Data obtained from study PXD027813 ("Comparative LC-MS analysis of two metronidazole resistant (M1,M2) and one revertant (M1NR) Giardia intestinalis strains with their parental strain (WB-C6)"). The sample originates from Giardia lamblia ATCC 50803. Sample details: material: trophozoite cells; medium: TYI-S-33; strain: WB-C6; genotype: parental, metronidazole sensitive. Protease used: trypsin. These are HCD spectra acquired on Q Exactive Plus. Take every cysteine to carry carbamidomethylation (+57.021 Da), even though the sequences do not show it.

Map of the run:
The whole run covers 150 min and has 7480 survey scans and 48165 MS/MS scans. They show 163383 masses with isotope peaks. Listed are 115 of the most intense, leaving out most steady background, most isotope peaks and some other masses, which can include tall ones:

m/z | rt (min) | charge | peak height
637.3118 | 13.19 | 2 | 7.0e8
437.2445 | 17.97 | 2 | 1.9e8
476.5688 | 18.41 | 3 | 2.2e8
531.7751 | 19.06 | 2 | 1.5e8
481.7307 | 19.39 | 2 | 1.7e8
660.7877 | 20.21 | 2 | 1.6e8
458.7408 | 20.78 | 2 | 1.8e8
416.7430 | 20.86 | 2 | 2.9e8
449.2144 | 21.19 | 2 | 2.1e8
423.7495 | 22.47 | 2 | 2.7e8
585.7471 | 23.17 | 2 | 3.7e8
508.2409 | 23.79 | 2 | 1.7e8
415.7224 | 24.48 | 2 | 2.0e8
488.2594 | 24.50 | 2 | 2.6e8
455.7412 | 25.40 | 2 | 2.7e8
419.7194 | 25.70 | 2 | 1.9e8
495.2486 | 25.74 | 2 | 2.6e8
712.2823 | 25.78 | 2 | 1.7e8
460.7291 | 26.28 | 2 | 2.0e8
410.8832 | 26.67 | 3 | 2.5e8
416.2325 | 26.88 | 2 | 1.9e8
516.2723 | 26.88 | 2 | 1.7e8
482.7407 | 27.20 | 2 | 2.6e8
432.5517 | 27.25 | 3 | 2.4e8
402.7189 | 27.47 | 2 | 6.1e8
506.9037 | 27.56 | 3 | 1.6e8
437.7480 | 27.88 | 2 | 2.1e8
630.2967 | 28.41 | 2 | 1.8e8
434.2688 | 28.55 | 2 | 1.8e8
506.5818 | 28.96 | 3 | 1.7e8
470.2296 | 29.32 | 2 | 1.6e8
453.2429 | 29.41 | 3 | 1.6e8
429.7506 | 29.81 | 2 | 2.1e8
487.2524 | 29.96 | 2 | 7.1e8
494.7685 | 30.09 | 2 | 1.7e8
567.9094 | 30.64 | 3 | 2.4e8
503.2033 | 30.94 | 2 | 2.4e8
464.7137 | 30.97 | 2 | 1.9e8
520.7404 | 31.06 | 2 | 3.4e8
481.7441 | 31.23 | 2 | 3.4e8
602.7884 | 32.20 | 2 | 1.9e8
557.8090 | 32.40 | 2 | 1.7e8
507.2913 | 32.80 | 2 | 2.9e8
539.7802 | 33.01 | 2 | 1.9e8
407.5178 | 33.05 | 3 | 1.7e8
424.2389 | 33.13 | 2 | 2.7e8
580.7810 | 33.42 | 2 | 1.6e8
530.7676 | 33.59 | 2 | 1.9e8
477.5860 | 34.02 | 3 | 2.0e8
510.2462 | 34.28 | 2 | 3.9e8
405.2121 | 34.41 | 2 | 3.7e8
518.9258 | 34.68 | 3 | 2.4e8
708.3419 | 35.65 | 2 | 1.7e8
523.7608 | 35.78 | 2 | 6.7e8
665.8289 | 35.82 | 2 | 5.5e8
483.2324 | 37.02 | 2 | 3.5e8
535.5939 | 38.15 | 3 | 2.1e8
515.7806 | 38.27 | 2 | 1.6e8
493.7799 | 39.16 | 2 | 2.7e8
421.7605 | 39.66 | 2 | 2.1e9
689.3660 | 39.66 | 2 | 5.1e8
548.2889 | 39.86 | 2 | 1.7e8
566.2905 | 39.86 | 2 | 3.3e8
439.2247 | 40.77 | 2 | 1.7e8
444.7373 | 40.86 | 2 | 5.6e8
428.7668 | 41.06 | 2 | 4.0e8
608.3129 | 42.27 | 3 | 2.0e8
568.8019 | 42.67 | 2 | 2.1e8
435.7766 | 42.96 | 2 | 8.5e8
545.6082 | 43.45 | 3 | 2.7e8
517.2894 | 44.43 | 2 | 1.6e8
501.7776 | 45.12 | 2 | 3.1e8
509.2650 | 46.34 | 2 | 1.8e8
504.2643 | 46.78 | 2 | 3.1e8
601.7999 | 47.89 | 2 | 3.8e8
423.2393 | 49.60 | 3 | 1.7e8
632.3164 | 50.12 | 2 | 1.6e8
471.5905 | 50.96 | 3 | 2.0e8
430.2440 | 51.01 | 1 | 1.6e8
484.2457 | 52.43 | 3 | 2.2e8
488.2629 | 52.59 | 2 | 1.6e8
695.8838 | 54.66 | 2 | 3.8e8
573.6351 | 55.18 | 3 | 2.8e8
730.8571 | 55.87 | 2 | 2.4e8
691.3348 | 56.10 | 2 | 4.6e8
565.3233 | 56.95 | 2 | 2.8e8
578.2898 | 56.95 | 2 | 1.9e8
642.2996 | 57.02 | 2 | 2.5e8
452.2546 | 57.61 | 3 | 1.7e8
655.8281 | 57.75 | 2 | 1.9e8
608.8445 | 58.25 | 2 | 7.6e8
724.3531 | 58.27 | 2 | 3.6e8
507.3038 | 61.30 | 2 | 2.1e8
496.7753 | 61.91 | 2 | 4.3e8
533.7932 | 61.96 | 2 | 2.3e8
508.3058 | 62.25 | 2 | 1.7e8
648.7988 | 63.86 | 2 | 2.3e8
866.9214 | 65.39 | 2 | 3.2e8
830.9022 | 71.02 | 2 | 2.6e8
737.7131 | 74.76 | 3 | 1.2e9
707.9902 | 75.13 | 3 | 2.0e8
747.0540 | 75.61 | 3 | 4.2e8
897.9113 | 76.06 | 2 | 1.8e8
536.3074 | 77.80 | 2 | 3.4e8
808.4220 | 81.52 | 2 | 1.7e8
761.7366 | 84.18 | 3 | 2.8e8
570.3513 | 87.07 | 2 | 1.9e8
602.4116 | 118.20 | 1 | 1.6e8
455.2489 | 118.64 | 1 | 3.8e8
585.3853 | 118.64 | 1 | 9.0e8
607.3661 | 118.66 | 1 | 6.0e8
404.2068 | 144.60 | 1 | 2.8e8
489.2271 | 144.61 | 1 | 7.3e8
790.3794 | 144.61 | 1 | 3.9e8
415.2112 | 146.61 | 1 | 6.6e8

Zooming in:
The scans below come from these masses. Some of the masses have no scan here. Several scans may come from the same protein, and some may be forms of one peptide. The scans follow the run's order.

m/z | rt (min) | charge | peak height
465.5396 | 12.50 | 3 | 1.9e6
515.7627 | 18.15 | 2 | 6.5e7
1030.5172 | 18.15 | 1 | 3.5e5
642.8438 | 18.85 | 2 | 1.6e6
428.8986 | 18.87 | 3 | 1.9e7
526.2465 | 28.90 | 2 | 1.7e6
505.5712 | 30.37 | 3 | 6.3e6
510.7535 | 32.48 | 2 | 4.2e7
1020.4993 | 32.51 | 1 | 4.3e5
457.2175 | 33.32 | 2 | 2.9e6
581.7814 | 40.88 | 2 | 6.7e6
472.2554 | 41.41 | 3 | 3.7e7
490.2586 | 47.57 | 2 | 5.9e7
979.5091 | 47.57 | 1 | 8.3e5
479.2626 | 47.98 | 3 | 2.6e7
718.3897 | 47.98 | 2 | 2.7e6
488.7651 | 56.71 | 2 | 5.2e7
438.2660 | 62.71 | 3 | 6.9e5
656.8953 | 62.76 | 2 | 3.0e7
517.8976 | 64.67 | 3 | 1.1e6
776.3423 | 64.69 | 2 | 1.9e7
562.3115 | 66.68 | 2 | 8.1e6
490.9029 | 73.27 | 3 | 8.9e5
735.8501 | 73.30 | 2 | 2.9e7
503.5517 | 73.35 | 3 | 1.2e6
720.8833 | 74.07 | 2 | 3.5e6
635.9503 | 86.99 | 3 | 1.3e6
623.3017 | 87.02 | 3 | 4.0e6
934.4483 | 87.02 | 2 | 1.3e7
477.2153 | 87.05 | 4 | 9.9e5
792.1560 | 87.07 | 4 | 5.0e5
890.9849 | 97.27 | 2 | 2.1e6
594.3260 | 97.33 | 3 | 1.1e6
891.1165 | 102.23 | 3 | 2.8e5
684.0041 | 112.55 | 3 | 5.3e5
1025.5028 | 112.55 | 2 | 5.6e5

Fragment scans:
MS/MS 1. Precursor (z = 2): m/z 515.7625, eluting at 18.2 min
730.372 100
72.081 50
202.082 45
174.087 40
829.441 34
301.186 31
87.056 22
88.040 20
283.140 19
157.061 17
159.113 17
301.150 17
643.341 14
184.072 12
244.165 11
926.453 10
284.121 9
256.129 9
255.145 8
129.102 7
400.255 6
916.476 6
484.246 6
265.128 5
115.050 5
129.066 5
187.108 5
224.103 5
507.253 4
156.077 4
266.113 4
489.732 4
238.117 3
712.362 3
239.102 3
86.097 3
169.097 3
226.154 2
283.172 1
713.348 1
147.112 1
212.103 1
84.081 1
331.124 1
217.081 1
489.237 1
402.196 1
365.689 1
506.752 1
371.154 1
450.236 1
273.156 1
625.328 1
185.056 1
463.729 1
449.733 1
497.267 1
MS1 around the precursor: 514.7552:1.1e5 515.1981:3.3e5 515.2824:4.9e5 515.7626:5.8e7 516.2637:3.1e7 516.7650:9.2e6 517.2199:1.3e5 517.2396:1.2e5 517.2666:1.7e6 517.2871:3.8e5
Suggested sequence: NSVSENVGPK [99%]
Assignments:
m/z 72.081: immonium V
m/z 84.081: immonium K-17
m/z 87.056: a1
m/z 129.102: y1-18
m/z 147.112: y1
m/z 159.113: int. SV-28
m/z 169.097: int. SV-18
m/z 174.087: a2
m/z 184.072: b2-18
m/z 185.056: b2-17
m/z 187.108: int. SV
m/z 202.082: b2
m/z 217.081: int. SE
m/z 226.154: y2-18
m/z 244.165: y2
m/z 273.156: a3
m/z 283.140: b3-18
m/z 284.121: b3-17
m/z 301.150: b3
m/z 301.186: y3
m/z 331.124: int. SEN
m/z 365.689: y7^2
m/z 371.154: b4-17
m/z 400.255: y4
m/z 449.733: y9-18^2
m/z 450.236: y9-18^2 13C
m/z 497.267: y5-17
m/z 506.752: precursor-18^2
m/z 625.328: y6-18
m/z 643.341: y6
m/z 712.362: y7-18
m/z 713.348: y7-17
m/z 730.372: y7
m/z 829.441: y8
m/z 916.476: y9

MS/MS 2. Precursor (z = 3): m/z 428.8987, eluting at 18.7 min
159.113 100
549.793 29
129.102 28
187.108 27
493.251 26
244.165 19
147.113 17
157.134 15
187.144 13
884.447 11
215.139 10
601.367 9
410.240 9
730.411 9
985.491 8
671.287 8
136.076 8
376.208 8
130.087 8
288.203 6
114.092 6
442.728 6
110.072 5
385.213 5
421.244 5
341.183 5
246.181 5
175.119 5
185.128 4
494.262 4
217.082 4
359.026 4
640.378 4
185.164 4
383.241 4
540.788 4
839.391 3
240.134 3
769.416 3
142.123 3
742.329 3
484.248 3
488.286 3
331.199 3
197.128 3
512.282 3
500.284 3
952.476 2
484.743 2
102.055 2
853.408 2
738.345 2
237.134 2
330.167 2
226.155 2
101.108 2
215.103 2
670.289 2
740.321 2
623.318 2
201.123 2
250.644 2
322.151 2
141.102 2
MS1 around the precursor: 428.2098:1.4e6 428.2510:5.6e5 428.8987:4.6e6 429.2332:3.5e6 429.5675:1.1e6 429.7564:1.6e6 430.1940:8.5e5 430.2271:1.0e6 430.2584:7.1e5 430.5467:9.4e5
Suggested sequence: SVITDEKEHVK [99%]
Assignments:
m/z 101.108: immonium K
m/z 102.055: immonium E
m/z 110.072: immonium H
m/z 129.102: y1-18
m/z 130.087: y1-17
m/z 147.113: y1
m/z 159.113: a2
m/z 187.108: b2
m/z 187.144: int. IT-28
m/z 197.128: int. IT-18
m/z 215.139: int. IT
m/z 217.082: int. TD
m/z 237.134: int. HV
m/z 246.181: y2
m/z 330.167: int. ITD
m/z 376.208: y6-18^2
m/z 383.241: y3
m/z 385.213: y6^2
m/z 442.728: y7^2
m/z 484.248: y8-18^2
m/z 493.251: y8^2
m/z 512.282: y4
m/z 540.788: y9-18^2
m/z 549.793: y9^2
m/z 640.378: y5
m/z 769.416: y6
m/z 884.447: y7
m/z 985.491: y8

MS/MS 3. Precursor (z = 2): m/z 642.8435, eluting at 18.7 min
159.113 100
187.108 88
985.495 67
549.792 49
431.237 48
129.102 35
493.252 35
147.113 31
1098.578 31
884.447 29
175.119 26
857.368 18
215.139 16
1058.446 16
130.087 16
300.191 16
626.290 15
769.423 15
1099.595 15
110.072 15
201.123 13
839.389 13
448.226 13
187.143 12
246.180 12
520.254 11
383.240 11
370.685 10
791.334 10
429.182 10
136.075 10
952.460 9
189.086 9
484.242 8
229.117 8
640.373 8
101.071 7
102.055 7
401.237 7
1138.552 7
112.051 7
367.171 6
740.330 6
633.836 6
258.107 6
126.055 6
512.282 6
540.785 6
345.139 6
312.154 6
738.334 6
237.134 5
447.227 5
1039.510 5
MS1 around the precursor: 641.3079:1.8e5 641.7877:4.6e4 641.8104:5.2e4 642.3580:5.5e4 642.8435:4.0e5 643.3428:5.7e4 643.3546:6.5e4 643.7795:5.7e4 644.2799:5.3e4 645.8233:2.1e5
The same neutral mass as scan 2, in a different charge state and at about the same time. Shared peaks include scan 2's y3, y4, y5, y6, y7, y8, y8^2 and y9^2.
Suggested sequence: SVITDEKEHVK [99%]
Assignments:
m/z 102.055: immonium E
m/z 110.072: immonium H
m/z 129.102: y1-18
m/z 130.087: y1-17
m/z 147.113: y1
m/z 159.113: a2
m/z 187.108: b2
m/z 187.143: int. IT-28
m/z 215.139: int. IT
m/z 237.134: int. HV
m/z 246.180: y2
m/z 300.191: b3
m/z 383.240: y3
m/z 401.237: b4
m/z 484.242: y8-18^2
m/z 493.252: y8^2
m/z 512.282: y4
m/z 520.254: b9^2
m/z 540.785: y9-18^2
m/z 549.792: y9^2
m/z 633.836: precursor-18^2
m/z 640.373: y5
m/z 769.423: y6
m/z 884.447: y7
m/z 985.495: y8
m/z 1039.510: b9
m/z 1098.578: y9

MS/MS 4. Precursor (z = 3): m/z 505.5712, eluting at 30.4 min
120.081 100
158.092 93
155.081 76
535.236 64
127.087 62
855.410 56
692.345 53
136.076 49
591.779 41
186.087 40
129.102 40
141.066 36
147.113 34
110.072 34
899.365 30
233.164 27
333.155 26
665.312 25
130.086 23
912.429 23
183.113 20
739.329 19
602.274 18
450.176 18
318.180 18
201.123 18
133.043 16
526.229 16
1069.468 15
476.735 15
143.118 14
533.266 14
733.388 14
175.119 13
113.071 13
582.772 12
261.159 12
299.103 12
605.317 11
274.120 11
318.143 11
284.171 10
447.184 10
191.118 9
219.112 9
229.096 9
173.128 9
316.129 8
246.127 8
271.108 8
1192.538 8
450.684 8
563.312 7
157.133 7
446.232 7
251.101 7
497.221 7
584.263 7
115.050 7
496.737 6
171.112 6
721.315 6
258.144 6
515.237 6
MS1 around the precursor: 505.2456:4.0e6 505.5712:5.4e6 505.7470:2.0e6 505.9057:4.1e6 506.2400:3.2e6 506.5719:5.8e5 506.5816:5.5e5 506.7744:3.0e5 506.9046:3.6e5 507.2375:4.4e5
Suggested sequence: NAFLGICHSCAHK [99%]
Assignments:
m/z 110.072: immonium H
m/z 120.081: immonium F
m/z 129.102: y1-18
m/z 130.086: y1-17
m/z 133.043: immonium C(cam)
m/z 143.118: int. LG-28
m/z 147.113: y1
m/z 158.092: a2
m/z 171.112: int. LG
m/z 186.087: b2
m/z 191.118: int. AF-28
m/z 219.112: int. AF
m/z 233.164: int. FL-28
m/z 246.127: int. IC-28
m/z 261.159: int. FL
m/z 274.120: int. IC
m/z 284.171: y2
m/z 316.129: b3-17
m/z 318.180: int. FLG
m/z 333.155: b3
m/z 515.237: y4
m/z 526.229: y9-18^2
m/z 535.236: y9^2
m/z 582.772: y10-18^2
m/z 584.263: y5-18
m/z 591.779: y10^2
m/z 602.274: y5
m/z 665.312: y11^2
m/z 721.315: y6-18
m/z 739.329: y6
m/z 899.365: y7
m/z 1069.468: y9

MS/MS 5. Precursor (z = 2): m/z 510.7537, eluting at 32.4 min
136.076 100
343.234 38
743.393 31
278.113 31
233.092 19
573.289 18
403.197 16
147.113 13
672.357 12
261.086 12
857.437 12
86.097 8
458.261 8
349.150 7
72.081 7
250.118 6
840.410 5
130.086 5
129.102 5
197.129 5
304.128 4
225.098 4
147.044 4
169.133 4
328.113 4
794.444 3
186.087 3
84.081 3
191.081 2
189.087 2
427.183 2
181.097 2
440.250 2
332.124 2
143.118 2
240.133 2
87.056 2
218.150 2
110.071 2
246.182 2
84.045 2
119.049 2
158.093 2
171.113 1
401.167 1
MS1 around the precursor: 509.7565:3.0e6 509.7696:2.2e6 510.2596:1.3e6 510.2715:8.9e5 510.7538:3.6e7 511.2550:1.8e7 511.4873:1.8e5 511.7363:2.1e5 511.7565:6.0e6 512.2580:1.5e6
Suggested sequence: YNAVDDPVK [99%]
Assignments:
m/z 72.081: immonium V
m/z 84.081: immonium K-17
m/z 87.056: immonium N
m/z 129.102: y1-18
m/z 130.086: y1-17
m/z 136.076: immonium Y
m/z 143.118: int. AV-28
m/z 147.113: y1
m/z 158.093: int. NA-28
m/z 169.133: int. PV-28
m/z 171.113: int. AV
m/z 186.087: int. NA
m/z 197.129: int. PV
m/z 246.182: y2
m/z 250.118: a2
m/z 261.086: b2-17
m/z 278.113: b2
m/z 328.113: int. DDP
m/z 332.124: b3-17
m/z 343.234: y3
m/z 349.150: b3
m/z 401.167: int. AVDD
m/z 427.183: int. VDDP
m/z 440.250: y4-18
m/z 458.261: y4
m/z 573.289: y5
m/z 672.357: y6
m/z 743.393: y7
m/z 840.410: y8-17
m/z 857.437: y8

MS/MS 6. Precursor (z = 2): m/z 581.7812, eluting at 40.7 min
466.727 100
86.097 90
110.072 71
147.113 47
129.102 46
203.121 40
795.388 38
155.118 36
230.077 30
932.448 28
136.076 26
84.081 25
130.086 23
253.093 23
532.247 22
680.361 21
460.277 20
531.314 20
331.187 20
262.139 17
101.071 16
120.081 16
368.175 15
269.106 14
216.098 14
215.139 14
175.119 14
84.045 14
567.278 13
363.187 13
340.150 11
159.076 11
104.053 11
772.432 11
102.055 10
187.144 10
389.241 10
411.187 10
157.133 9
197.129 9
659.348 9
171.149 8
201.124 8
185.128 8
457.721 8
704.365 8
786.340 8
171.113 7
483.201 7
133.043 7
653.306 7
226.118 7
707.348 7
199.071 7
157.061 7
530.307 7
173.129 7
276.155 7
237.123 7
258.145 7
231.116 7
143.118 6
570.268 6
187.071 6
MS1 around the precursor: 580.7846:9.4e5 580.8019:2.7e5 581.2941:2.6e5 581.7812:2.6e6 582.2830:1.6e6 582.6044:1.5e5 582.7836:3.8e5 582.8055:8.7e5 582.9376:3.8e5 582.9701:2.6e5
Suggested sequence: VMHDLGFTDK [99%]
Assignments:
m/z 84.081: immonium K-17
m/z 86.097: immonium L/I
m/z 104.053: immonium M
m/z 110.072: immonium H
m/z 120.081: immonium F
m/z 129.102: y1-18
m/z 130.086: y1-17
m/z 143.118: int. LG-28
m/z 147.113: y1
m/z 171.113: int. LG
m/z 203.121: a2
m/z 231.116: b2
m/z 253.093: int. HD
m/z 262.139: y2
m/z 269.106: int. MH
m/z 363.187: y3
m/z 368.175: b3
m/z 457.721: y8-18^2
m/z 466.727: y8^2
m/z 483.201: b4
m/z 532.247: y9^2
m/z 567.278: y5
m/z 653.306: b6
m/z 680.361: y6
m/z 795.388: y7
m/z 932.448: y8

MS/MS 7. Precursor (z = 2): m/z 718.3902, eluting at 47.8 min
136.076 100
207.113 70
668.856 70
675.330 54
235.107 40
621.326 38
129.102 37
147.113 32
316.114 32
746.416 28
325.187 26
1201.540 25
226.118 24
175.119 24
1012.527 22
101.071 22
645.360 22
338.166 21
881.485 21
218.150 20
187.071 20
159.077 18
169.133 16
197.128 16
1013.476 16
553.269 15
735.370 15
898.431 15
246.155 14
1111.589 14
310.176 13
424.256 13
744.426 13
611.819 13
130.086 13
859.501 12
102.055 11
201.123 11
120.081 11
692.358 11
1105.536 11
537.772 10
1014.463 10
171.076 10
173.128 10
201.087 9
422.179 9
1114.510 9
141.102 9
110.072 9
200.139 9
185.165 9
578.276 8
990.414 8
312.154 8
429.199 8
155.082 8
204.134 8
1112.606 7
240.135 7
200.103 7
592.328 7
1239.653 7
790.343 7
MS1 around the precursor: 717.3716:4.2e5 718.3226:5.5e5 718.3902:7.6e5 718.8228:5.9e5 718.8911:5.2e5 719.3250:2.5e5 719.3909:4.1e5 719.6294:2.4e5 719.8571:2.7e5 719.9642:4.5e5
Suggested sequence: VPQVMHVGEGALAK [99%]
Assignments:
m/z 101.071: immonium Q
m/z 102.055: immonium E
m/z 110.072: immonium H
m/z 129.102: y1-18
m/z 130.086: y1-17
m/z 147.113: y1
m/z 169.133: a2
m/z 197.128: b2
m/z 200.139: y2-18
m/z 201.123: y2-17
m/z 218.150: y2
m/z 325.187: b3
m/z 424.256: b4
m/z 611.819: y12-17^2
m/z 645.360: y7
m/z 668.856: y13^2
m/z 675.330: b6-17
m/z 692.358: b6
m/z 744.426: y8
m/z 881.485: y9
m/z 1012.527: y10
m/z 1111.589: y11
m/z 1239.653: y12

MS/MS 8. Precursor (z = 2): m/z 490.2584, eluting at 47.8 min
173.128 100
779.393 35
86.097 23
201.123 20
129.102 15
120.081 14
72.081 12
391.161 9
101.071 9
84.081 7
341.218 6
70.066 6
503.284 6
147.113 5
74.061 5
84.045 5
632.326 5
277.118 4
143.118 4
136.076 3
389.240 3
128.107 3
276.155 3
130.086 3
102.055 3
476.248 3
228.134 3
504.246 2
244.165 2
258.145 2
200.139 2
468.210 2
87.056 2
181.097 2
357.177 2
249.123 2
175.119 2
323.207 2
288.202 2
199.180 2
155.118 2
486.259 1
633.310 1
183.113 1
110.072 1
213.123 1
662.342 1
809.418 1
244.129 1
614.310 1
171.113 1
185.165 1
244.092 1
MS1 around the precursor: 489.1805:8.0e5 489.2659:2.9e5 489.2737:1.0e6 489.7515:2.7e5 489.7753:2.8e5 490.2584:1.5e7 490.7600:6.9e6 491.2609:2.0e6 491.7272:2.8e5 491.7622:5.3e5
Suggested sequence: TVFENLEK [99%]
Assignments:
m/z 72.081: immonium V
m/z 74.061: a1
m/z 84.045: immonium E-18
m/z 84.081: immonium K-17
m/z 86.097: immonium L/I
m/z 87.056: immonium N
m/z 102.055: immonium E
m/z 120.081: immonium F
m/z 129.102: y1-18
m/z 130.086: y1-17
m/z 147.113: y1
m/z 173.128: a2
m/z 183.113: b2-18
m/z 200.139: int. NL-28
m/z 201.123: b2
m/z 228.134: int. NL
m/z 244.092: int. EN
m/z 249.123: int. FE-28
m/z 258.145: y2-18
m/z 276.155: y2
m/z 277.118: int. FE
m/z 357.177: int. ENL
m/z 389.240: y3
m/z 391.161: int. FEN
m/z 486.259: y4-17
m/z 503.284: y4
m/z 504.246: int. FENL
m/z 614.310: y5-18
m/z 632.326: y5
m/z 779.393: y6

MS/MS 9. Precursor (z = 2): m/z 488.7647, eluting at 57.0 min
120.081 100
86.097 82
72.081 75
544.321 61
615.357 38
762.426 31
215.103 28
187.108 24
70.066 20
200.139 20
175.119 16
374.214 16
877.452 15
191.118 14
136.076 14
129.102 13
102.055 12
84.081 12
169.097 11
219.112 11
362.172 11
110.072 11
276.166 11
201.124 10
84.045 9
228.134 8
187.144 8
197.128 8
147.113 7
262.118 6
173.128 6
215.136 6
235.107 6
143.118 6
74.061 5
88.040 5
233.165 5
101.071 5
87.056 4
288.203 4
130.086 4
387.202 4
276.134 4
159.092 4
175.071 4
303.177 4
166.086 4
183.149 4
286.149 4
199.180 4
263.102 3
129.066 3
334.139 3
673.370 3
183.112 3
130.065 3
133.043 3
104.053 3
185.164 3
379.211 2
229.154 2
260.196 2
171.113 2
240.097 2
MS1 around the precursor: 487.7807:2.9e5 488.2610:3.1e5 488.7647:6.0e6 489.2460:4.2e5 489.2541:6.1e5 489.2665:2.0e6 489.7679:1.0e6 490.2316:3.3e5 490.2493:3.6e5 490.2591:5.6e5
Suggested sequence: VDFAGLAQR [99%]
Assignments:
m/z 72.081: immonium V
m/z 84.045: immonium Q-17
m/z 86.097: immonium L/I
m/z 88.040: immonium D
m/z 101.071: immonium Q
m/z 120.081: immonium F
m/z 129.066: int. AG
m/z 143.118: int. GL-28
m/z 171.113: int. GL
m/z 175.119: y1
m/z 187.108: a2
m/z 191.118: int. FA-28
m/z 215.103: b2
m/z 219.112: int. FA
m/z 235.107: int. DF-28
m/z 263.102: int. DF
m/z 276.134: int. FAG
m/z 286.149: y2-17
m/z 303.177: y2
m/z 334.139: int. DFA
m/z 362.172: b3
m/z 374.214: y3
m/z 544.321: y5
m/z 615.357: y6
m/z 762.426: y7
m/z 877.452: y8

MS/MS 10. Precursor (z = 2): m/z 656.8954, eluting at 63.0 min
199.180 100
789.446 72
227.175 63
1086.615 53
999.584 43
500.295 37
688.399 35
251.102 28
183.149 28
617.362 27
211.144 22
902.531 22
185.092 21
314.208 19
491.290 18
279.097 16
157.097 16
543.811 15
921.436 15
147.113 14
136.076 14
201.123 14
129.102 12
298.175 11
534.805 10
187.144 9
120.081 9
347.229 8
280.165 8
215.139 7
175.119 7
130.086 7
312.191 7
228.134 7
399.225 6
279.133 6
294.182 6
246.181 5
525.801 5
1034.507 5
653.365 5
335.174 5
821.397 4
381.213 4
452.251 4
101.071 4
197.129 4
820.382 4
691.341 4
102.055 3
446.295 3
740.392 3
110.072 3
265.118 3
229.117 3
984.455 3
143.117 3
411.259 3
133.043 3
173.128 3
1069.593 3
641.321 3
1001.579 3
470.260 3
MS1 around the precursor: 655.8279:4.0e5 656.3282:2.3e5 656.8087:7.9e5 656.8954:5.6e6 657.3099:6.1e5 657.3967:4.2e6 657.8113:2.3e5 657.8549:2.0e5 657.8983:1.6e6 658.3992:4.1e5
Suggested sequence: IISPLTAGNVTVK [99%]
Assignments:
m/z 129.102: y1-18
m/z 130.086: y1-17
m/z 147.113: y1
m/z 157.097: int. SP-28
m/z 173.128: int. IS-28
m/z 183.149: int. PL-28
m/z 185.092: int. SP
m/z 187.144: int. LT-28
m/z 197.129: int. LT-18
m/z 199.180: a2
m/z 201.123: int. IS
m/z 211.144: int. PL
m/z 215.139: int. LT
m/z 227.175: b2
m/z 246.181: y2
m/z 280.165: int. ISP-18
m/z 294.182: int. PLT-18
m/z 298.175: int. ISP
m/z 312.191: int. PLT
m/z 314.208: b3
m/z 347.229: y3
m/z 399.225: int. SPLT
m/z 411.259: b4
m/z 446.295: y4
m/z 491.290: y10-18^2
m/z 500.295: y10^2
m/z 534.805: y11-18^2
m/z 543.811: y11^2
m/z 617.362: y6
m/z 688.399: y7
m/z 789.446: y8
m/z 902.531: y9
m/z 999.584: y10
m/z 1069.593: y11-17
m/z 1086.615: y11

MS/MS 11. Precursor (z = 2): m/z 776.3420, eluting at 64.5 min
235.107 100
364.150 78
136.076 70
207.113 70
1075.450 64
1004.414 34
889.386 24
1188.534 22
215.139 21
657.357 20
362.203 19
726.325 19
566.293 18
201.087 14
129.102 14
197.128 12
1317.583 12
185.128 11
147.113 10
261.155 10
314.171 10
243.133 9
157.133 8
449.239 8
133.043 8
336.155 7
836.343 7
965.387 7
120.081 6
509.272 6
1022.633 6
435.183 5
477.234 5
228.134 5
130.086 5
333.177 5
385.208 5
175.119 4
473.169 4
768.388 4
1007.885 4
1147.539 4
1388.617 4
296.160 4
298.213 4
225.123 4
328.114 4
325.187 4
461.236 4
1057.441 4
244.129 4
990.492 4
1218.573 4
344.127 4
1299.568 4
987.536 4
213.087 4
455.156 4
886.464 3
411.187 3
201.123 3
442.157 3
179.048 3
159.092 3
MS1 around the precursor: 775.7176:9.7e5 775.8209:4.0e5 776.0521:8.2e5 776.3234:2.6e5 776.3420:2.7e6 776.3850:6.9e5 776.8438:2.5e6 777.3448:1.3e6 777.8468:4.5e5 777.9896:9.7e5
Suggested sequence: YAEIADYCGFTNK [99%]
Assignments:
m/z 120.081: immonium F
m/z 129.102: y1-18
m/z 130.086: y1-17
m/z 133.043: immonium C(cam)
m/z 136.076: immonium Y
m/z 147.113: y1
m/z 157.133: int. IA-28
m/z 185.128: int. IA
m/z 201.087: int. AE
m/z 207.113: a2
m/z 215.139: int. EI-28
m/z 225.123: int. EI-18
m/z 235.107: b2
m/z 243.133: int. EI
m/z 244.129: y2-17
m/z 261.155: y2
m/z 296.160: int. AEI-18
m/z 314.171: int. AEI
m/z 336.155: a3
m/z 362.203: y3
m/z 364.150: b3
m/z 385.208: int. AEIA
m/z 449.239: a4
m/z 477.234: b4
m/z 509.272: y4
m/z 566.293: y5
m/z 726.325: y6
m/z 889.386: y7
m/z 1004.414: y8
m/z 1057.441: y9-18
m/z 1075.450: y9
m/z 1188.534: y10
m/z 1299.568: y11-18
m/z 1317.583: y11
m/z 1388.617: y12

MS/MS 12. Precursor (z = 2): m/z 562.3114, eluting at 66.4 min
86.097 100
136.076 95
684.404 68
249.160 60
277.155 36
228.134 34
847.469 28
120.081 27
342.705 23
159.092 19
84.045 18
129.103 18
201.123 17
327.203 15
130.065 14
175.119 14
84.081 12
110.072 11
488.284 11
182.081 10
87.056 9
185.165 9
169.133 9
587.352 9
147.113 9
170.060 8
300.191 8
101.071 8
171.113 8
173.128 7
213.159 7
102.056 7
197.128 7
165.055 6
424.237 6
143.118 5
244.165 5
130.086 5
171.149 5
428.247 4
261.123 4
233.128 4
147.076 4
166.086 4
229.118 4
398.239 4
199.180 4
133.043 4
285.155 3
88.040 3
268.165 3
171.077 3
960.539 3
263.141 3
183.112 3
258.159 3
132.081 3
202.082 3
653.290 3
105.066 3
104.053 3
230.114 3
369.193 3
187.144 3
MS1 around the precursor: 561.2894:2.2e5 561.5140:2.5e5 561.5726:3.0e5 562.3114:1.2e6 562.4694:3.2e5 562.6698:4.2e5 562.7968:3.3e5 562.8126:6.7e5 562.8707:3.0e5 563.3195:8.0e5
Suggested sequence: YLYPVALER [99%]
Assignments:
m/z 84.045: immonium E-18
m/z 86.097: immonium L/I
m/z 102.056: immonium E
m/z 136.076: immonium Y
m/z 143.118: int. VA-28
m/z 169.133: int. PV-28
m/z 171.113: int. VA
m/z 175.119: y1
m/z 197.128: int. PV
m/z 233.128: int. YP-28
m/z 249.160: a2
m/z 261.123: int. YP
m/z 268.165: int. PVA
m/z 277.155: b2
m/z 342.705: y6^2
m/z 424.237: y7^2
m/z 488.284: y4
m/z 587.352: y5
m/z 684.404: y6
m/z 847.469: y7

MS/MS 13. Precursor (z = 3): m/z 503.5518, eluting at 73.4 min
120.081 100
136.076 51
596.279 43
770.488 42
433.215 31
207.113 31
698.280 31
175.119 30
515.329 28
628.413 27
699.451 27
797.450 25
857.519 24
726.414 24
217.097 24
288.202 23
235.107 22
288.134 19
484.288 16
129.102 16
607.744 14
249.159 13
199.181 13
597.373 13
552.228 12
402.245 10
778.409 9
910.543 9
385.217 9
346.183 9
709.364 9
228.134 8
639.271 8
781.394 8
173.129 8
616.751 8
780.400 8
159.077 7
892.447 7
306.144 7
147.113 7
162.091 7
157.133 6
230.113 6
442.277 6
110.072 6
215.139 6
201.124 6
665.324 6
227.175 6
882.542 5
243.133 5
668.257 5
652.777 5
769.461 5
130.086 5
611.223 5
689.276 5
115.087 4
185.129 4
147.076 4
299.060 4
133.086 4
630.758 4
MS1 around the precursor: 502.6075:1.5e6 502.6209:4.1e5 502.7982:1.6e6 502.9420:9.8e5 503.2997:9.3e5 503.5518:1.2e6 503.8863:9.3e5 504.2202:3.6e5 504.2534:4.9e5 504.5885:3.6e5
Suggested sequence: IYEYPECLDLR and a calcium ion in place of two protons (+37.947 Da), position not fixed by the fragments [90%]
Assignments:
m/z 136.076: immonium Y
m/z 175.119: y1
m/z 249.159: a2
m/z 288.202: y2
m/z 385.217: y3-18
m/z 552.228: y8^2
m/z 607.744: y9-18^2
m/z 616.751: y9^2
m/z 689.276: y10-18^2
m/z 698.280: y10^2

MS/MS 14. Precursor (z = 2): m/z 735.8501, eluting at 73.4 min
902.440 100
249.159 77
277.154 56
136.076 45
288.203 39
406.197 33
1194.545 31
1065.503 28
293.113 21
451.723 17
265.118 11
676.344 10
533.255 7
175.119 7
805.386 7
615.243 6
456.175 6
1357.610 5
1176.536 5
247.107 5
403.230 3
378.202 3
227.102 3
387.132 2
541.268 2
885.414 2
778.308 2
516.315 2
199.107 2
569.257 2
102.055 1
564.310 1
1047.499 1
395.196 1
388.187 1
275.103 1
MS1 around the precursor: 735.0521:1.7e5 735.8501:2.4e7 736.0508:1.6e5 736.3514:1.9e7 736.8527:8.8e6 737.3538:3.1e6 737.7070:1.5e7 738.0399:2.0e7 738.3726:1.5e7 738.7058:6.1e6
Against scan 13, the neutral mass is about 37.95 Da lighter. The peaks in common include that scan's y1 and y2. Moved by the same mass, divided by the ion's charge: that scan's y8^2 to 533.255.
Suggested sequence: IYEYPECLDLR [99%]
Assignments:
m/z 102.055: immonium E
m/z 136.076: immonium Y
m/z 175.119: y1
m/z 199.107: int. PE-28
m/z 227.102: int. PE
m/z 249.159: a2
m/z 265.118: int. YE-28
m/z 275.103: int. YE-18
m/z 277.154: b2
m/z 288.203: y2
m/z 293.113: int. YE
m/z 378.202: a3
m/z 387.132: int. PEC
m/z 388.187: b3-18
m/z 403.230: y3
m/z 406.197: b3
m/z 451.723: y7^2
m/z 456.175: int. YEY
m/z 516.315: y4
m/z 533.255: y8^2
m/z 541.268: a4
m/z 569.257: b4
m/z 615.243: int. PECLD
m/z 676.344: y5
m/z 805.386: y6
m/z 885.414: y7-17
m/z 902.440: y7
m/z 1047.499: y8-18
m/z 1065.503: y8
m/z 1176.536: y9-18
m/z 1194.545: y9
m/z 1357.610: y10

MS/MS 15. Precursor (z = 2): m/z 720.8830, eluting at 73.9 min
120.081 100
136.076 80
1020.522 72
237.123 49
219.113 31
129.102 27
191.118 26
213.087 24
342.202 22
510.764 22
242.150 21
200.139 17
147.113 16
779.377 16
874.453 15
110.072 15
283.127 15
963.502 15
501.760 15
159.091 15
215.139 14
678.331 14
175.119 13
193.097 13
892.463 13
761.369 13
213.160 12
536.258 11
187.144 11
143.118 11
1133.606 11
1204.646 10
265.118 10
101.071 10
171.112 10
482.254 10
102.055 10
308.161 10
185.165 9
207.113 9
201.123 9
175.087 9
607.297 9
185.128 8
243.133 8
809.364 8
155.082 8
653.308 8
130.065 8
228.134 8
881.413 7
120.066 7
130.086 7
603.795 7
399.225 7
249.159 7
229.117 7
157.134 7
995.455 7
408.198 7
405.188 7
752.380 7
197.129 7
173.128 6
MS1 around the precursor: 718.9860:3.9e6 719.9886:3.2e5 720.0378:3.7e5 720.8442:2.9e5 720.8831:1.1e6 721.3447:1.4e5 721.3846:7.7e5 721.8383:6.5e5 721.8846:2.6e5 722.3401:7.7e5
Suggested sequence: GNVHQAATIAGIAFA [99%]
Assignments:
m/z 101.071: immonium Q
m/z 110.072: immonium H
m/z 120.081: immonium F
m/z 143.118: int. GI-28
m/z 157.134: int. IA-28
m/z 171.112: int. GI
m/z 185.128: int. IA
m/z 187.144: int. TI-28
m/z 197.129: int. TI-18
m/z 215.139: int. TI
m/z 219.113: y2-18
m/z 237.123: y2
m/z 242.150: int. IAG
m/z 308.161: y3
m/z 408.198: b4
m/z 482.254: b10^2
m/z 501.760: b11-18^2
m/z 510.764: b11^2
m/z 536.258: b5
m/z 607.297: b6
m/z 678.331: b7
m/z 761.369: b8-18
m/z 779.377: b8
m/z 874.453: b9-18
m/z 892.463: b9
m/z 963.502: b10
m/z 1020.522: b11
m/z 1133.606: b12
m/z 1204.646: b13

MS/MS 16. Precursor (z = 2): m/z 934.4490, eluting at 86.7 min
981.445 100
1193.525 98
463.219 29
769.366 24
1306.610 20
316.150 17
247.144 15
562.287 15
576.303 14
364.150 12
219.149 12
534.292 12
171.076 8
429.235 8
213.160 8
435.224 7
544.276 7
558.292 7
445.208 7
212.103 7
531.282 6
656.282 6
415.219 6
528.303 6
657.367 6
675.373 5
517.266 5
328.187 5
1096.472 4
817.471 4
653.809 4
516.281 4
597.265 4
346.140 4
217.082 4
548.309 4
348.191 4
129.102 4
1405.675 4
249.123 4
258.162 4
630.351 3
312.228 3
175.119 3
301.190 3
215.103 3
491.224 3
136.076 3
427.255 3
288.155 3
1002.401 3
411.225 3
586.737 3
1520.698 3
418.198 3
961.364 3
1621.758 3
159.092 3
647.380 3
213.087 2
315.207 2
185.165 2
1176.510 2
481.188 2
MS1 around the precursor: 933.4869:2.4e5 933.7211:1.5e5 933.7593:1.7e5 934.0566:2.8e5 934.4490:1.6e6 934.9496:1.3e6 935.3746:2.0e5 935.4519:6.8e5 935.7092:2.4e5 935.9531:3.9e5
Suggested sequence: VFTDVLPDPDLGTCYR [99%]
Assignments:
m/z 136.076: immonium Y
m/z 175.119: y1
m/z 185.165: int. VL-28
m/z 213.087: int. PD
m/z 213.160: int. VL
m/z 215.103: int. DV
m/z 217.082: int. TD
m/z 219.149: a2
m/z 247.144: b2
m/z 249.123: int. FT
m/z 316.150: int. TDV
m/z 328.187: int. DVL
m/z 346.140: int. FTD-18
m/z 348.191: b3
m/z 364.150: int. FTD
m/z 429.235: int. TDVL
m/z 435.224: a4
m/z 445.208: b4-18
m/z 463.219: b4
m/z 481.188: y3-17
m/z 491.224: y8^2
m/z 534.292: a5
m/z 544.276: b5-18
m/z 562.287: b5
m/z 597.265: y10^2
m/z 647.380: a6
m/z 653.809: y11^2
m/z 656.282: y5
m/z 675.373: b6
m/z 769.366: y6
m/z 981.445: y8
m/z 1096.472: y9
m/z 1193.525: y10
m/z 1306.610: y11
m/z 1405.675: y12
m/z 1520.698: y13
m/z 1621.758: y14

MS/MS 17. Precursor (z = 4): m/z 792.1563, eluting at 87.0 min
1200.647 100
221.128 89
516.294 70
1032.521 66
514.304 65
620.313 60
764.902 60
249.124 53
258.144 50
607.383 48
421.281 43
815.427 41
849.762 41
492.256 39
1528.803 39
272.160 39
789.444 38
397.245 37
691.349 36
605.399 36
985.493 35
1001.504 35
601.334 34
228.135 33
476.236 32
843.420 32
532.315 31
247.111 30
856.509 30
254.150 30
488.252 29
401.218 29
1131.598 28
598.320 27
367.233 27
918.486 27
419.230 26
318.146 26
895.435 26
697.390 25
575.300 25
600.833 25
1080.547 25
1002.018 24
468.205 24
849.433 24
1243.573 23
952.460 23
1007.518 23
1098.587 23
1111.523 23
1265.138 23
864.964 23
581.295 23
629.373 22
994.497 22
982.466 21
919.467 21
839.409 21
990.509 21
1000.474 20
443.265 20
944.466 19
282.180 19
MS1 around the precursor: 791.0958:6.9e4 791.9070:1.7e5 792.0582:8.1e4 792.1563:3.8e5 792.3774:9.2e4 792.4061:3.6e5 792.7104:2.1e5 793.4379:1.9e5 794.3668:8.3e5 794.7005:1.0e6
Suggested sequence: TFSVAIPTTSGTGSEVTPFSVITDEKEHVK via the M+1 peak [90%]
Assignments:
m/z 221.128: a2
m/z 249.124: b2
m/z 258.144: int. SVA
m/z 282.180: int. AIP
m/z 318.146: b3-18
m/z 488.252: b5-18
m/z 601.334: b6-18
m/z 764.902: y13^2
m/z 815.427: y14^2
m/z 849.433: y24^3
m/z 849.762: y24^3 13C
m/z 864.964: y15^2
m/z 918.486: b9
m/z 985.493: y8
m/z 1001.504: y18^2
m/z 1080.547: y20^2
m/z 1098.587: y9
m/z 1265.138: y24-17^2
m/z 1528.803: y13

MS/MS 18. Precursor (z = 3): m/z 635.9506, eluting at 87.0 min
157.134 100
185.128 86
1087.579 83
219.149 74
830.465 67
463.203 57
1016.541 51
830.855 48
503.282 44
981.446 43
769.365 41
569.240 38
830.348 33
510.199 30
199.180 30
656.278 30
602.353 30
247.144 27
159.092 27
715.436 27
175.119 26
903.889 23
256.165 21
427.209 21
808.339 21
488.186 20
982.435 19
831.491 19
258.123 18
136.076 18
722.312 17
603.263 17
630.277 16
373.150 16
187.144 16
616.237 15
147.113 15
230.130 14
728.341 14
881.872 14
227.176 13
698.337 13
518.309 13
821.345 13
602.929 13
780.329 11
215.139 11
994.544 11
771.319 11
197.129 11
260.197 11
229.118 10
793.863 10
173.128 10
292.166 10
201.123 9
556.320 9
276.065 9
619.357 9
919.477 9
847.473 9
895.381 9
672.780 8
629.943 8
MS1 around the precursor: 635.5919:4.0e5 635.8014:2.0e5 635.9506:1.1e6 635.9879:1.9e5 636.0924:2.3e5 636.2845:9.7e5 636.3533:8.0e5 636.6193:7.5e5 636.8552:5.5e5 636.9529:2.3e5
Relative to scan 16, this peptide measures about 37.95 Da heavier. Shared peaks include that scan's b2, y1, y5, y6 and y8. Moved by the same mass, divided by the ion's charge: that scan's y10^2 to 616.237, y11^2 to 672.780.
Suggested sequence: VFTDVLPDPDLGTCYR plus a calcium ion in place of two protons (+37.947 Da), site not determined [90%]
Assignments:
m/z 136.076: immonium Y
m/z 175.119: y1
m/z 219.149: a2
m/z 247.144: b2
m/z 602.929: y15^3
m/z 603.263: y15^3 13C
m/z 616.237: y10^2
m/z 629.943: precursor-18^3
m/z 630.277: precursor-17^3
m/z 656.278: y5
m/z 672.780: y11^2
m/z 722.312: y12^2
m/z 769.365: y6
m/z 771.319: y13-17^2
m/z 821.345: y14-18^2
m/z 830.348: y14^2
m/z 830.855: y14^2 13C
m/z 895.381: y15-17^2
m/z 903.889: y15^2
m/z 981.446: y8

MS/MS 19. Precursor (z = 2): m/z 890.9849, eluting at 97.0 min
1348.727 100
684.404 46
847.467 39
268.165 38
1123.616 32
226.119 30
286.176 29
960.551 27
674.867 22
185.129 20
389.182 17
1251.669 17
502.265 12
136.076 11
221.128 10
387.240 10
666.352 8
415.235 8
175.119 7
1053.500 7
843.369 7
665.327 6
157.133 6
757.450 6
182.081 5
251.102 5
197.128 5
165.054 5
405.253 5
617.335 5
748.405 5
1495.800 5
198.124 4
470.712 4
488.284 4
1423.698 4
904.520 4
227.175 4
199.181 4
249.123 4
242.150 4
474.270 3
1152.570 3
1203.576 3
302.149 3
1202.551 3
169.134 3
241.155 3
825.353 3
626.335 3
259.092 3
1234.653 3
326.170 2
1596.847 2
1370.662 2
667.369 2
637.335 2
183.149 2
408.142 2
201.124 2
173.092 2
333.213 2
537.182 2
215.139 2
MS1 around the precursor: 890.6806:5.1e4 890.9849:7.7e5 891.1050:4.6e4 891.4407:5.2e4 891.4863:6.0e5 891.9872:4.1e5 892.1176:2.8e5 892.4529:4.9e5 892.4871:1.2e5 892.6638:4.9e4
Relative to scan 12, the neutral mass is about 657.35 Da heavier. Shared peaks include scan 12's y1, y4, y6 and y7.
Suggested sequence: IATFPQYLYPVALER [99%]
Assignments:
m/z 136.076: immonium Y
m/z 157.133: a2
m/z 169.134: int. PV-28
m/z 173.092: int. AT
m/z 175.119: y1
m/z 185.129: b2
m/z 197.128: int. PV
m/z 198.124: int. PQ-28
m/z 221.128: int. TF-28
m/z 226.119: int. PQ
m/z 249.123: int. TF
m/z 268.165: b3-18
m/z 286.176: b3
m/z 389.182: int. PQY
m/z 415.235: b4-18
m/z 488.284: y4
m/z 502.265: int. PQYL
m/z 617.335: y10-18^2
m/z 626.335: y10^2
m/z 665.327: int. PQYLY
m/z 666.352: y11-17^2
m/z 674.867: y11^2
m/z 684.404: y6
m/z 748.405: y12^2
m/z 847.467: y7
m/z 960.551: y8
m/z 1123.616: y9
m/z 1234.653: y10-17
m/z 1251.669: y10
m/z 1348.727: y11
m/z 1495.800: y12
m/z 1596.847: y13

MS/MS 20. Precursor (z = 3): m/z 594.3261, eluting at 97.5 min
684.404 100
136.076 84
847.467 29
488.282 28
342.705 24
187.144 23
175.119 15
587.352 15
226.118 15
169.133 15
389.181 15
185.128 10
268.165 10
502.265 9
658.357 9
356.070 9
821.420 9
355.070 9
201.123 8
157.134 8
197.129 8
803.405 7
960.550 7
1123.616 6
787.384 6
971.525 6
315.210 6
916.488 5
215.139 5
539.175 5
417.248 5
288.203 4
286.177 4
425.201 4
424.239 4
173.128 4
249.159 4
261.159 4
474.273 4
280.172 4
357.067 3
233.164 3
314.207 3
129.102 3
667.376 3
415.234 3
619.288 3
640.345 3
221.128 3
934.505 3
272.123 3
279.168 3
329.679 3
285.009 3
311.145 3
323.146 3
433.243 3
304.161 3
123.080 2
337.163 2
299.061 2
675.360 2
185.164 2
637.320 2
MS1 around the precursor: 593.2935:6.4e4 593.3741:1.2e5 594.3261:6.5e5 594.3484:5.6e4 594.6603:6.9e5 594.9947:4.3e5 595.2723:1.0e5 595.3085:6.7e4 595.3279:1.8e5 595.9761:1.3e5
Same neutral mass as scan 19, at another charge and at about the same time. The peaks in common include that scan's b2, b3, y1, y4, y6, y7, y8 and y9.
Suggested sequence: IATFPQYLYPVALER [99%]
Assignments:
m/z 136.076: immonium Y
m/z 157.134: a2
m/z 169.133: int. PV-28
m/z 175.119: y1
m/z 185.128: b2
m/z 197.129: int. PV
m/z 226.118: int. PQ
m/z 268.165: b3-18
m/z 286.177: b3
m/z 304.161: y2
m/z 342.705: y6^2
m/z 389.181: int. PQY
m/z 415.234: b4-18
m/z 417.248: y3
m/z 424.239: y7^2
m/z 433.243: b4
m/z 488.282: y4
m/z 502.265: int. PQYL
m/z 587.352: y5
m/z 640.345: b6-18
m/z 658.357: b6
m/z 667.376: y6-17
m/z 684.404: y6
m/z 803.405: b7-18
m/z 821.420: b7
m/z 847.467: y7
m/z 916.488: b8-18
m/z 934.505: b8
m/z 960.550: y8
m/z 1123.616: y9

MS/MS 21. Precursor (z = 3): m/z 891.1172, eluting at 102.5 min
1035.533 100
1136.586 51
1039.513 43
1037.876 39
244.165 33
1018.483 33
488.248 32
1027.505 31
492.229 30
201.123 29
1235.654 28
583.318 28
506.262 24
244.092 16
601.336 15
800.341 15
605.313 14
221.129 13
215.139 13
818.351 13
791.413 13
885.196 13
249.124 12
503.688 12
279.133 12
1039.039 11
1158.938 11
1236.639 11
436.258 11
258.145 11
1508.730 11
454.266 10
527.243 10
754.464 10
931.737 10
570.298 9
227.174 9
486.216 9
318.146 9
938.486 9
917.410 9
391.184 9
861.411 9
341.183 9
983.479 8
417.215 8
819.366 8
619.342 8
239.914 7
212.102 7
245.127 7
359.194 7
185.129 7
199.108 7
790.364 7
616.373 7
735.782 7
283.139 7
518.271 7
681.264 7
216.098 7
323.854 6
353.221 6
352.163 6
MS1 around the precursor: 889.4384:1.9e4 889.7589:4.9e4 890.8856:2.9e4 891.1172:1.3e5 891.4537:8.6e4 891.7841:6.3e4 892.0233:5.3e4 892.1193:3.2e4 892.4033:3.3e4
Suggested sequence: TFSVAIPTTSGTGSEVTPFSVITDEK [90%]
Assignments:
m/z 185.129: int. AI
m/z 199.108: int. PT
m/z 201.123: int. VT
m/z 215.139: int. IT
m/z 216.098: int. GTG
m/z 221.129: a2
m/z 245.127: int. PF
m/z 249.124: b2
m/z 258.145: y2-18
m/z 318.146: b3-18
m/z 391.184: y3
m/z 417.215: b4-18
m/z 488.248: b5-18
m/z 492.229: y4
m/z 506.262: b5
m/z 518.271: y9^2
m/z 601.336: b6-18
m/z 605.313: y5
m/z 619.342: b6
m/z 791.413: y7
m/z 938.486: y8
m/z 1018.483: y20-17^2
m/z 1035.533: y9
m/z 1136.586: y10
m/z 1235.654: y11
m/z 1508.730: y14

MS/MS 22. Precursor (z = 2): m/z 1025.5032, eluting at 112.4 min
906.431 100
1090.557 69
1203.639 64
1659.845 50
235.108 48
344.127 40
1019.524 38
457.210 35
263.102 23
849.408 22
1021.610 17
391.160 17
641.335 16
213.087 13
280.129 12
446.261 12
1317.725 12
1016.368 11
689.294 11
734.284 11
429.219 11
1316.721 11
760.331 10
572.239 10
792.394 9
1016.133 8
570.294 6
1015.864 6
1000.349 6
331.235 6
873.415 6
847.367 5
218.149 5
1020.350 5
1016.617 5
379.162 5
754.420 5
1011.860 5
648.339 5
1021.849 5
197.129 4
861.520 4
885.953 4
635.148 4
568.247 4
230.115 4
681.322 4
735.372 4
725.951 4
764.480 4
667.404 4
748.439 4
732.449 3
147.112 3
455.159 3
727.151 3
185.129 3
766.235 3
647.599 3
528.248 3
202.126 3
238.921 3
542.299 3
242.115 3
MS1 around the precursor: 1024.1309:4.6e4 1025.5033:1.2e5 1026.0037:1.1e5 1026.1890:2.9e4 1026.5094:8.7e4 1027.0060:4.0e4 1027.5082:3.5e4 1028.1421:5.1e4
Suggested sequence: DFQPDMIIALGGGSAMDLAK [99%]
Assignments:
m/z 147.112: y1
m/z 185.129: int. IA
m/z 213.087: int. PD
m/z 218.149: y2
m/z 235.108: a2
m/z 263.102: b2
m/z 331.235: y3
m/z 344.127: int. PDM
m/z 391.160: b3
m/z 446.261: y4
m/z 457.210: int. PDMI
m/z 570.294: int. PDMII
m/z 641.335: int. PDMIIA
m/z 648.339: y6
m/z 734.284: b6
m/z 735.372: y7
m/z 792.394: y8
m/z 847.367: b7
m/z 849.408: y9
m/z 885.953: y18-17^2
m/z 906.431: y10
m/z 1019.524: y11
m/z 1090.557: y12
m/z 1203.639: y13
m/z 1316.721: y14
m/z 1317.725: y14 13C
m/z 1659.845: y17

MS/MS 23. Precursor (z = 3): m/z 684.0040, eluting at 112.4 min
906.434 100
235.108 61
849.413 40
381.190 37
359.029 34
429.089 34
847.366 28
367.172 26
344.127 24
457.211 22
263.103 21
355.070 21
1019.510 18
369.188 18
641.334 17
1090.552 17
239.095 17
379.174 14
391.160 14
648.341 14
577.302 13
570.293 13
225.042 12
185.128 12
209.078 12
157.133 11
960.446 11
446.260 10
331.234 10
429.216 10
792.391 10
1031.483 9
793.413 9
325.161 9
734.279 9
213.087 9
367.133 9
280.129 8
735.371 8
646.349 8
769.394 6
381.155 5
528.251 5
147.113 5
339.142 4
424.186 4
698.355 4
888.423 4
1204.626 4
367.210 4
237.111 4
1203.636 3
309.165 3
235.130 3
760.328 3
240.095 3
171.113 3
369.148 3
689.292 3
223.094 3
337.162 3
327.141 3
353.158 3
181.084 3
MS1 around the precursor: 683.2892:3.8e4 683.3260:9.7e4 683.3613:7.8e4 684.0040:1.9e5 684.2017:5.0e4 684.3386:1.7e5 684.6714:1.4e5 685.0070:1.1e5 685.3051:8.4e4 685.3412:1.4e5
The same neutral mass as scan 22, in a different charge state and at about the same time. Recurring here: that scan's y6, y7, y8, y9, y10, y11, y12 and y13.
Suggested sequence: DFQPDMIIALGGGSAMDLAK [99%]
Assignments:
m/z 147.113: y1
m/z 157.133: int. IA-28
m/z 171.113: int. LG
m/z 185.128: int. IA
m/z 213.087: int. PD
m/z 235.108: a2
m/z 263.103: b2
m/z 331.234: y3
m/z 344.127: int. PDM
m/z 391.160: b3
m/z 446.260: y4
m/z 457.211: int. PDMI
m/z 570.293: int. PDMII
m/z 577.302: y5
m/z 641.334: int. PDMIIA
m/z 648.341: y6
m/z 734.279: b6
m/z 735.371: y7
m/z 792.391: y8
m/z 847.366: b7
m/z 849.413: y9
m/z 888.423: y10-18
m/z 906.434: y10
m/z 960.446: b8
m/z 1019.510: y11
m/z 1031.483: b9
m/z 1090.552: y12
m/z 1203.636: y13

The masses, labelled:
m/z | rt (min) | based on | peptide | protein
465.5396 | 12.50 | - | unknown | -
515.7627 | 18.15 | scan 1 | NSVSENVGPK | Aldehyde-alcohol dehydrogenase (A8B3J7)
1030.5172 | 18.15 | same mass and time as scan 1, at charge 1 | NSVSENVGPK | Aldehyde-alcohol dehydrogenase (A8B3J7)
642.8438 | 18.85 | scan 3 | SVITDEKEHVK | Aldehyde-alcohol dehydrogenase (A8B3J7)
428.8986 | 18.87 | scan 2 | SVITDEKEHVK | Aldehyde-alcohol dehydrogenase (A8B3J7)
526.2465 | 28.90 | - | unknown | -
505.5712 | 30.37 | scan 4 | NAFLGICHSCAHK | Aldehyde-alcohol dehydrogenase (A8B3J7)
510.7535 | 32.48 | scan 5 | YNAVDDPVK | Aldehyde-alcohol dehydrogenase (A8B3J7)
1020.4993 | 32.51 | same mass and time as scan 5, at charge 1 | YNAVDDPVK | Aldehyde-alcohol dehydrogenase (A8B3J7)
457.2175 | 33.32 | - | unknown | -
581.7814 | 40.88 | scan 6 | VMHDLGFTDK | Aldehyde-alcohol dehydrogenase (A8B3J7)
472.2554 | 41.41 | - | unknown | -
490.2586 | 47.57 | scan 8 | TVFENLEK | Aldehyde-alcohol dehydrogenase (A8B3J7)
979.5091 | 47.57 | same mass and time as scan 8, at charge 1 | TVFENLEK | Aldehyde-alcohol dehydrogenase (A8B3J7)
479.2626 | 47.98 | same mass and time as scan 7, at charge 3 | VPQVMHVGEGALAK | Aldehyde-alcohol dehydrogenase (A8B3J7)
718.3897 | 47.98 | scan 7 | VPQVMHVGEGALAK | Aldehyde-alcohol dehydrogenase (A8B3J7)
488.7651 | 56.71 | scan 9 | VDFAGLAQR | Aldehyde-alcohol dehydrogenase (A8B3J7)
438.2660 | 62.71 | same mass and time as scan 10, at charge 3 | IISPLTAGNVTVK | Aldehyde-alcohol dehydrogenase (A8B3J7)
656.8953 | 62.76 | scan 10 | IISPLTAGNVTVK | Aldehyde-alcohol dehydrogenase (A8B3J7)
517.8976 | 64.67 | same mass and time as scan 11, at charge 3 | YAEIADYCGFTNK | Aldehyde-alcohol dehydrogenase (A8B3J7)
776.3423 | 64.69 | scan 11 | YAEIADYCGFTNK | Aldehyde-alcohol dehydrogenase (A8B3J7)
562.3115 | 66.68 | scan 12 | YLYPVALER | Aldehyde-alcohol dehydrogenase (A8B3J7)
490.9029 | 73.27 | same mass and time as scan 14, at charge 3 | IYEYPECLDLR | Aldehyde-alcohol dehydrogenase (A8B3J7)
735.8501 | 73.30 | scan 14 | IYEYPECLDLR | Aldehyde-alcohol dehydrogenase (A8B3J7)
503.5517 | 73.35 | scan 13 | IYEYPECLDLR, carrying a calcium ion in place of two protons (+37.947 Da) at an undetermined site | Aldehyde-alcohol dehydrogenase (A8B3J7)
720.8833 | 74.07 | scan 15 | GNVHQAATIAGIAFA | Aldehyde-alcohol dehydrogenase (A8B3J7)
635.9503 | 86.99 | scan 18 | VFTDVLPDPDLGTCYR with a calcium ion in place of two protons (+37.947 Da) (unlocalised) | Aldehyde-alcohol dehydrogenase (A8B3J7)
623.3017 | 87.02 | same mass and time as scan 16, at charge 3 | VFTDVLPDPDLGTCYR | Aldehyde-alcohol dehydrogenase (A8B3J7)
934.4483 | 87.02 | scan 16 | VFTDVLPDPDLGTCYR | Aldehyde-alcohol dehydrogenase (A8B3J7)
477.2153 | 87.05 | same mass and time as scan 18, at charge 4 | VFTDVLPDPDLGTCYR and a calcium ion in place of two protons (+37.947 Da), position not fixed by the fragments | Aldehyde-alcohol dehydrogenase (A8B3J7)
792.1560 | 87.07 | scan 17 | TFSVAIPTTSGTGSEVTPFSVITDEKEHVK via the M+1 peak | Aldehyde-alcohol dehydrogenase (A8B3J7)
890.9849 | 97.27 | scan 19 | IATFPQYLYPVALER | Aldehyde-alcohol dehydrogenase (A8B3J7)
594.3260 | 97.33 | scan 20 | IATFPQYLYPVALER | Aldehyde-alcohol dehydrogenase (A8B3J7)
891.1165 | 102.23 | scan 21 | TFSVAIPTTSGTGSEVTPFSVITDEK | Aldehyde-alcohol dehydrogenase (A8B3J7)
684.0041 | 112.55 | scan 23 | DFQPDMIIALGGGSAMDLAK | Aldehyde-alcohol dehydrogenase (A8B3J7)
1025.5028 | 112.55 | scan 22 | DFQPDMIIALGGGSAMDLAK | Aldehyde-alcohol dehydrogenase (A8B3J7)

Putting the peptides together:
- Scans 1, 2, 3, 4, 5, 6, 7, 8, 9, 10, 11, 12, 13, 14, 15, 16, 17, 18, 19, 20, 21, 22 and 23: 18 peptides of Aldehyde-alcohol dehydrogenase (GL50803_0093358, A8B3J7). These scans cover residues 445-454, 474-487, 507-545, 552-571, 582-590, 598-608, 612-641, 703-710, 721-748 and 771-807 of its 888 residues.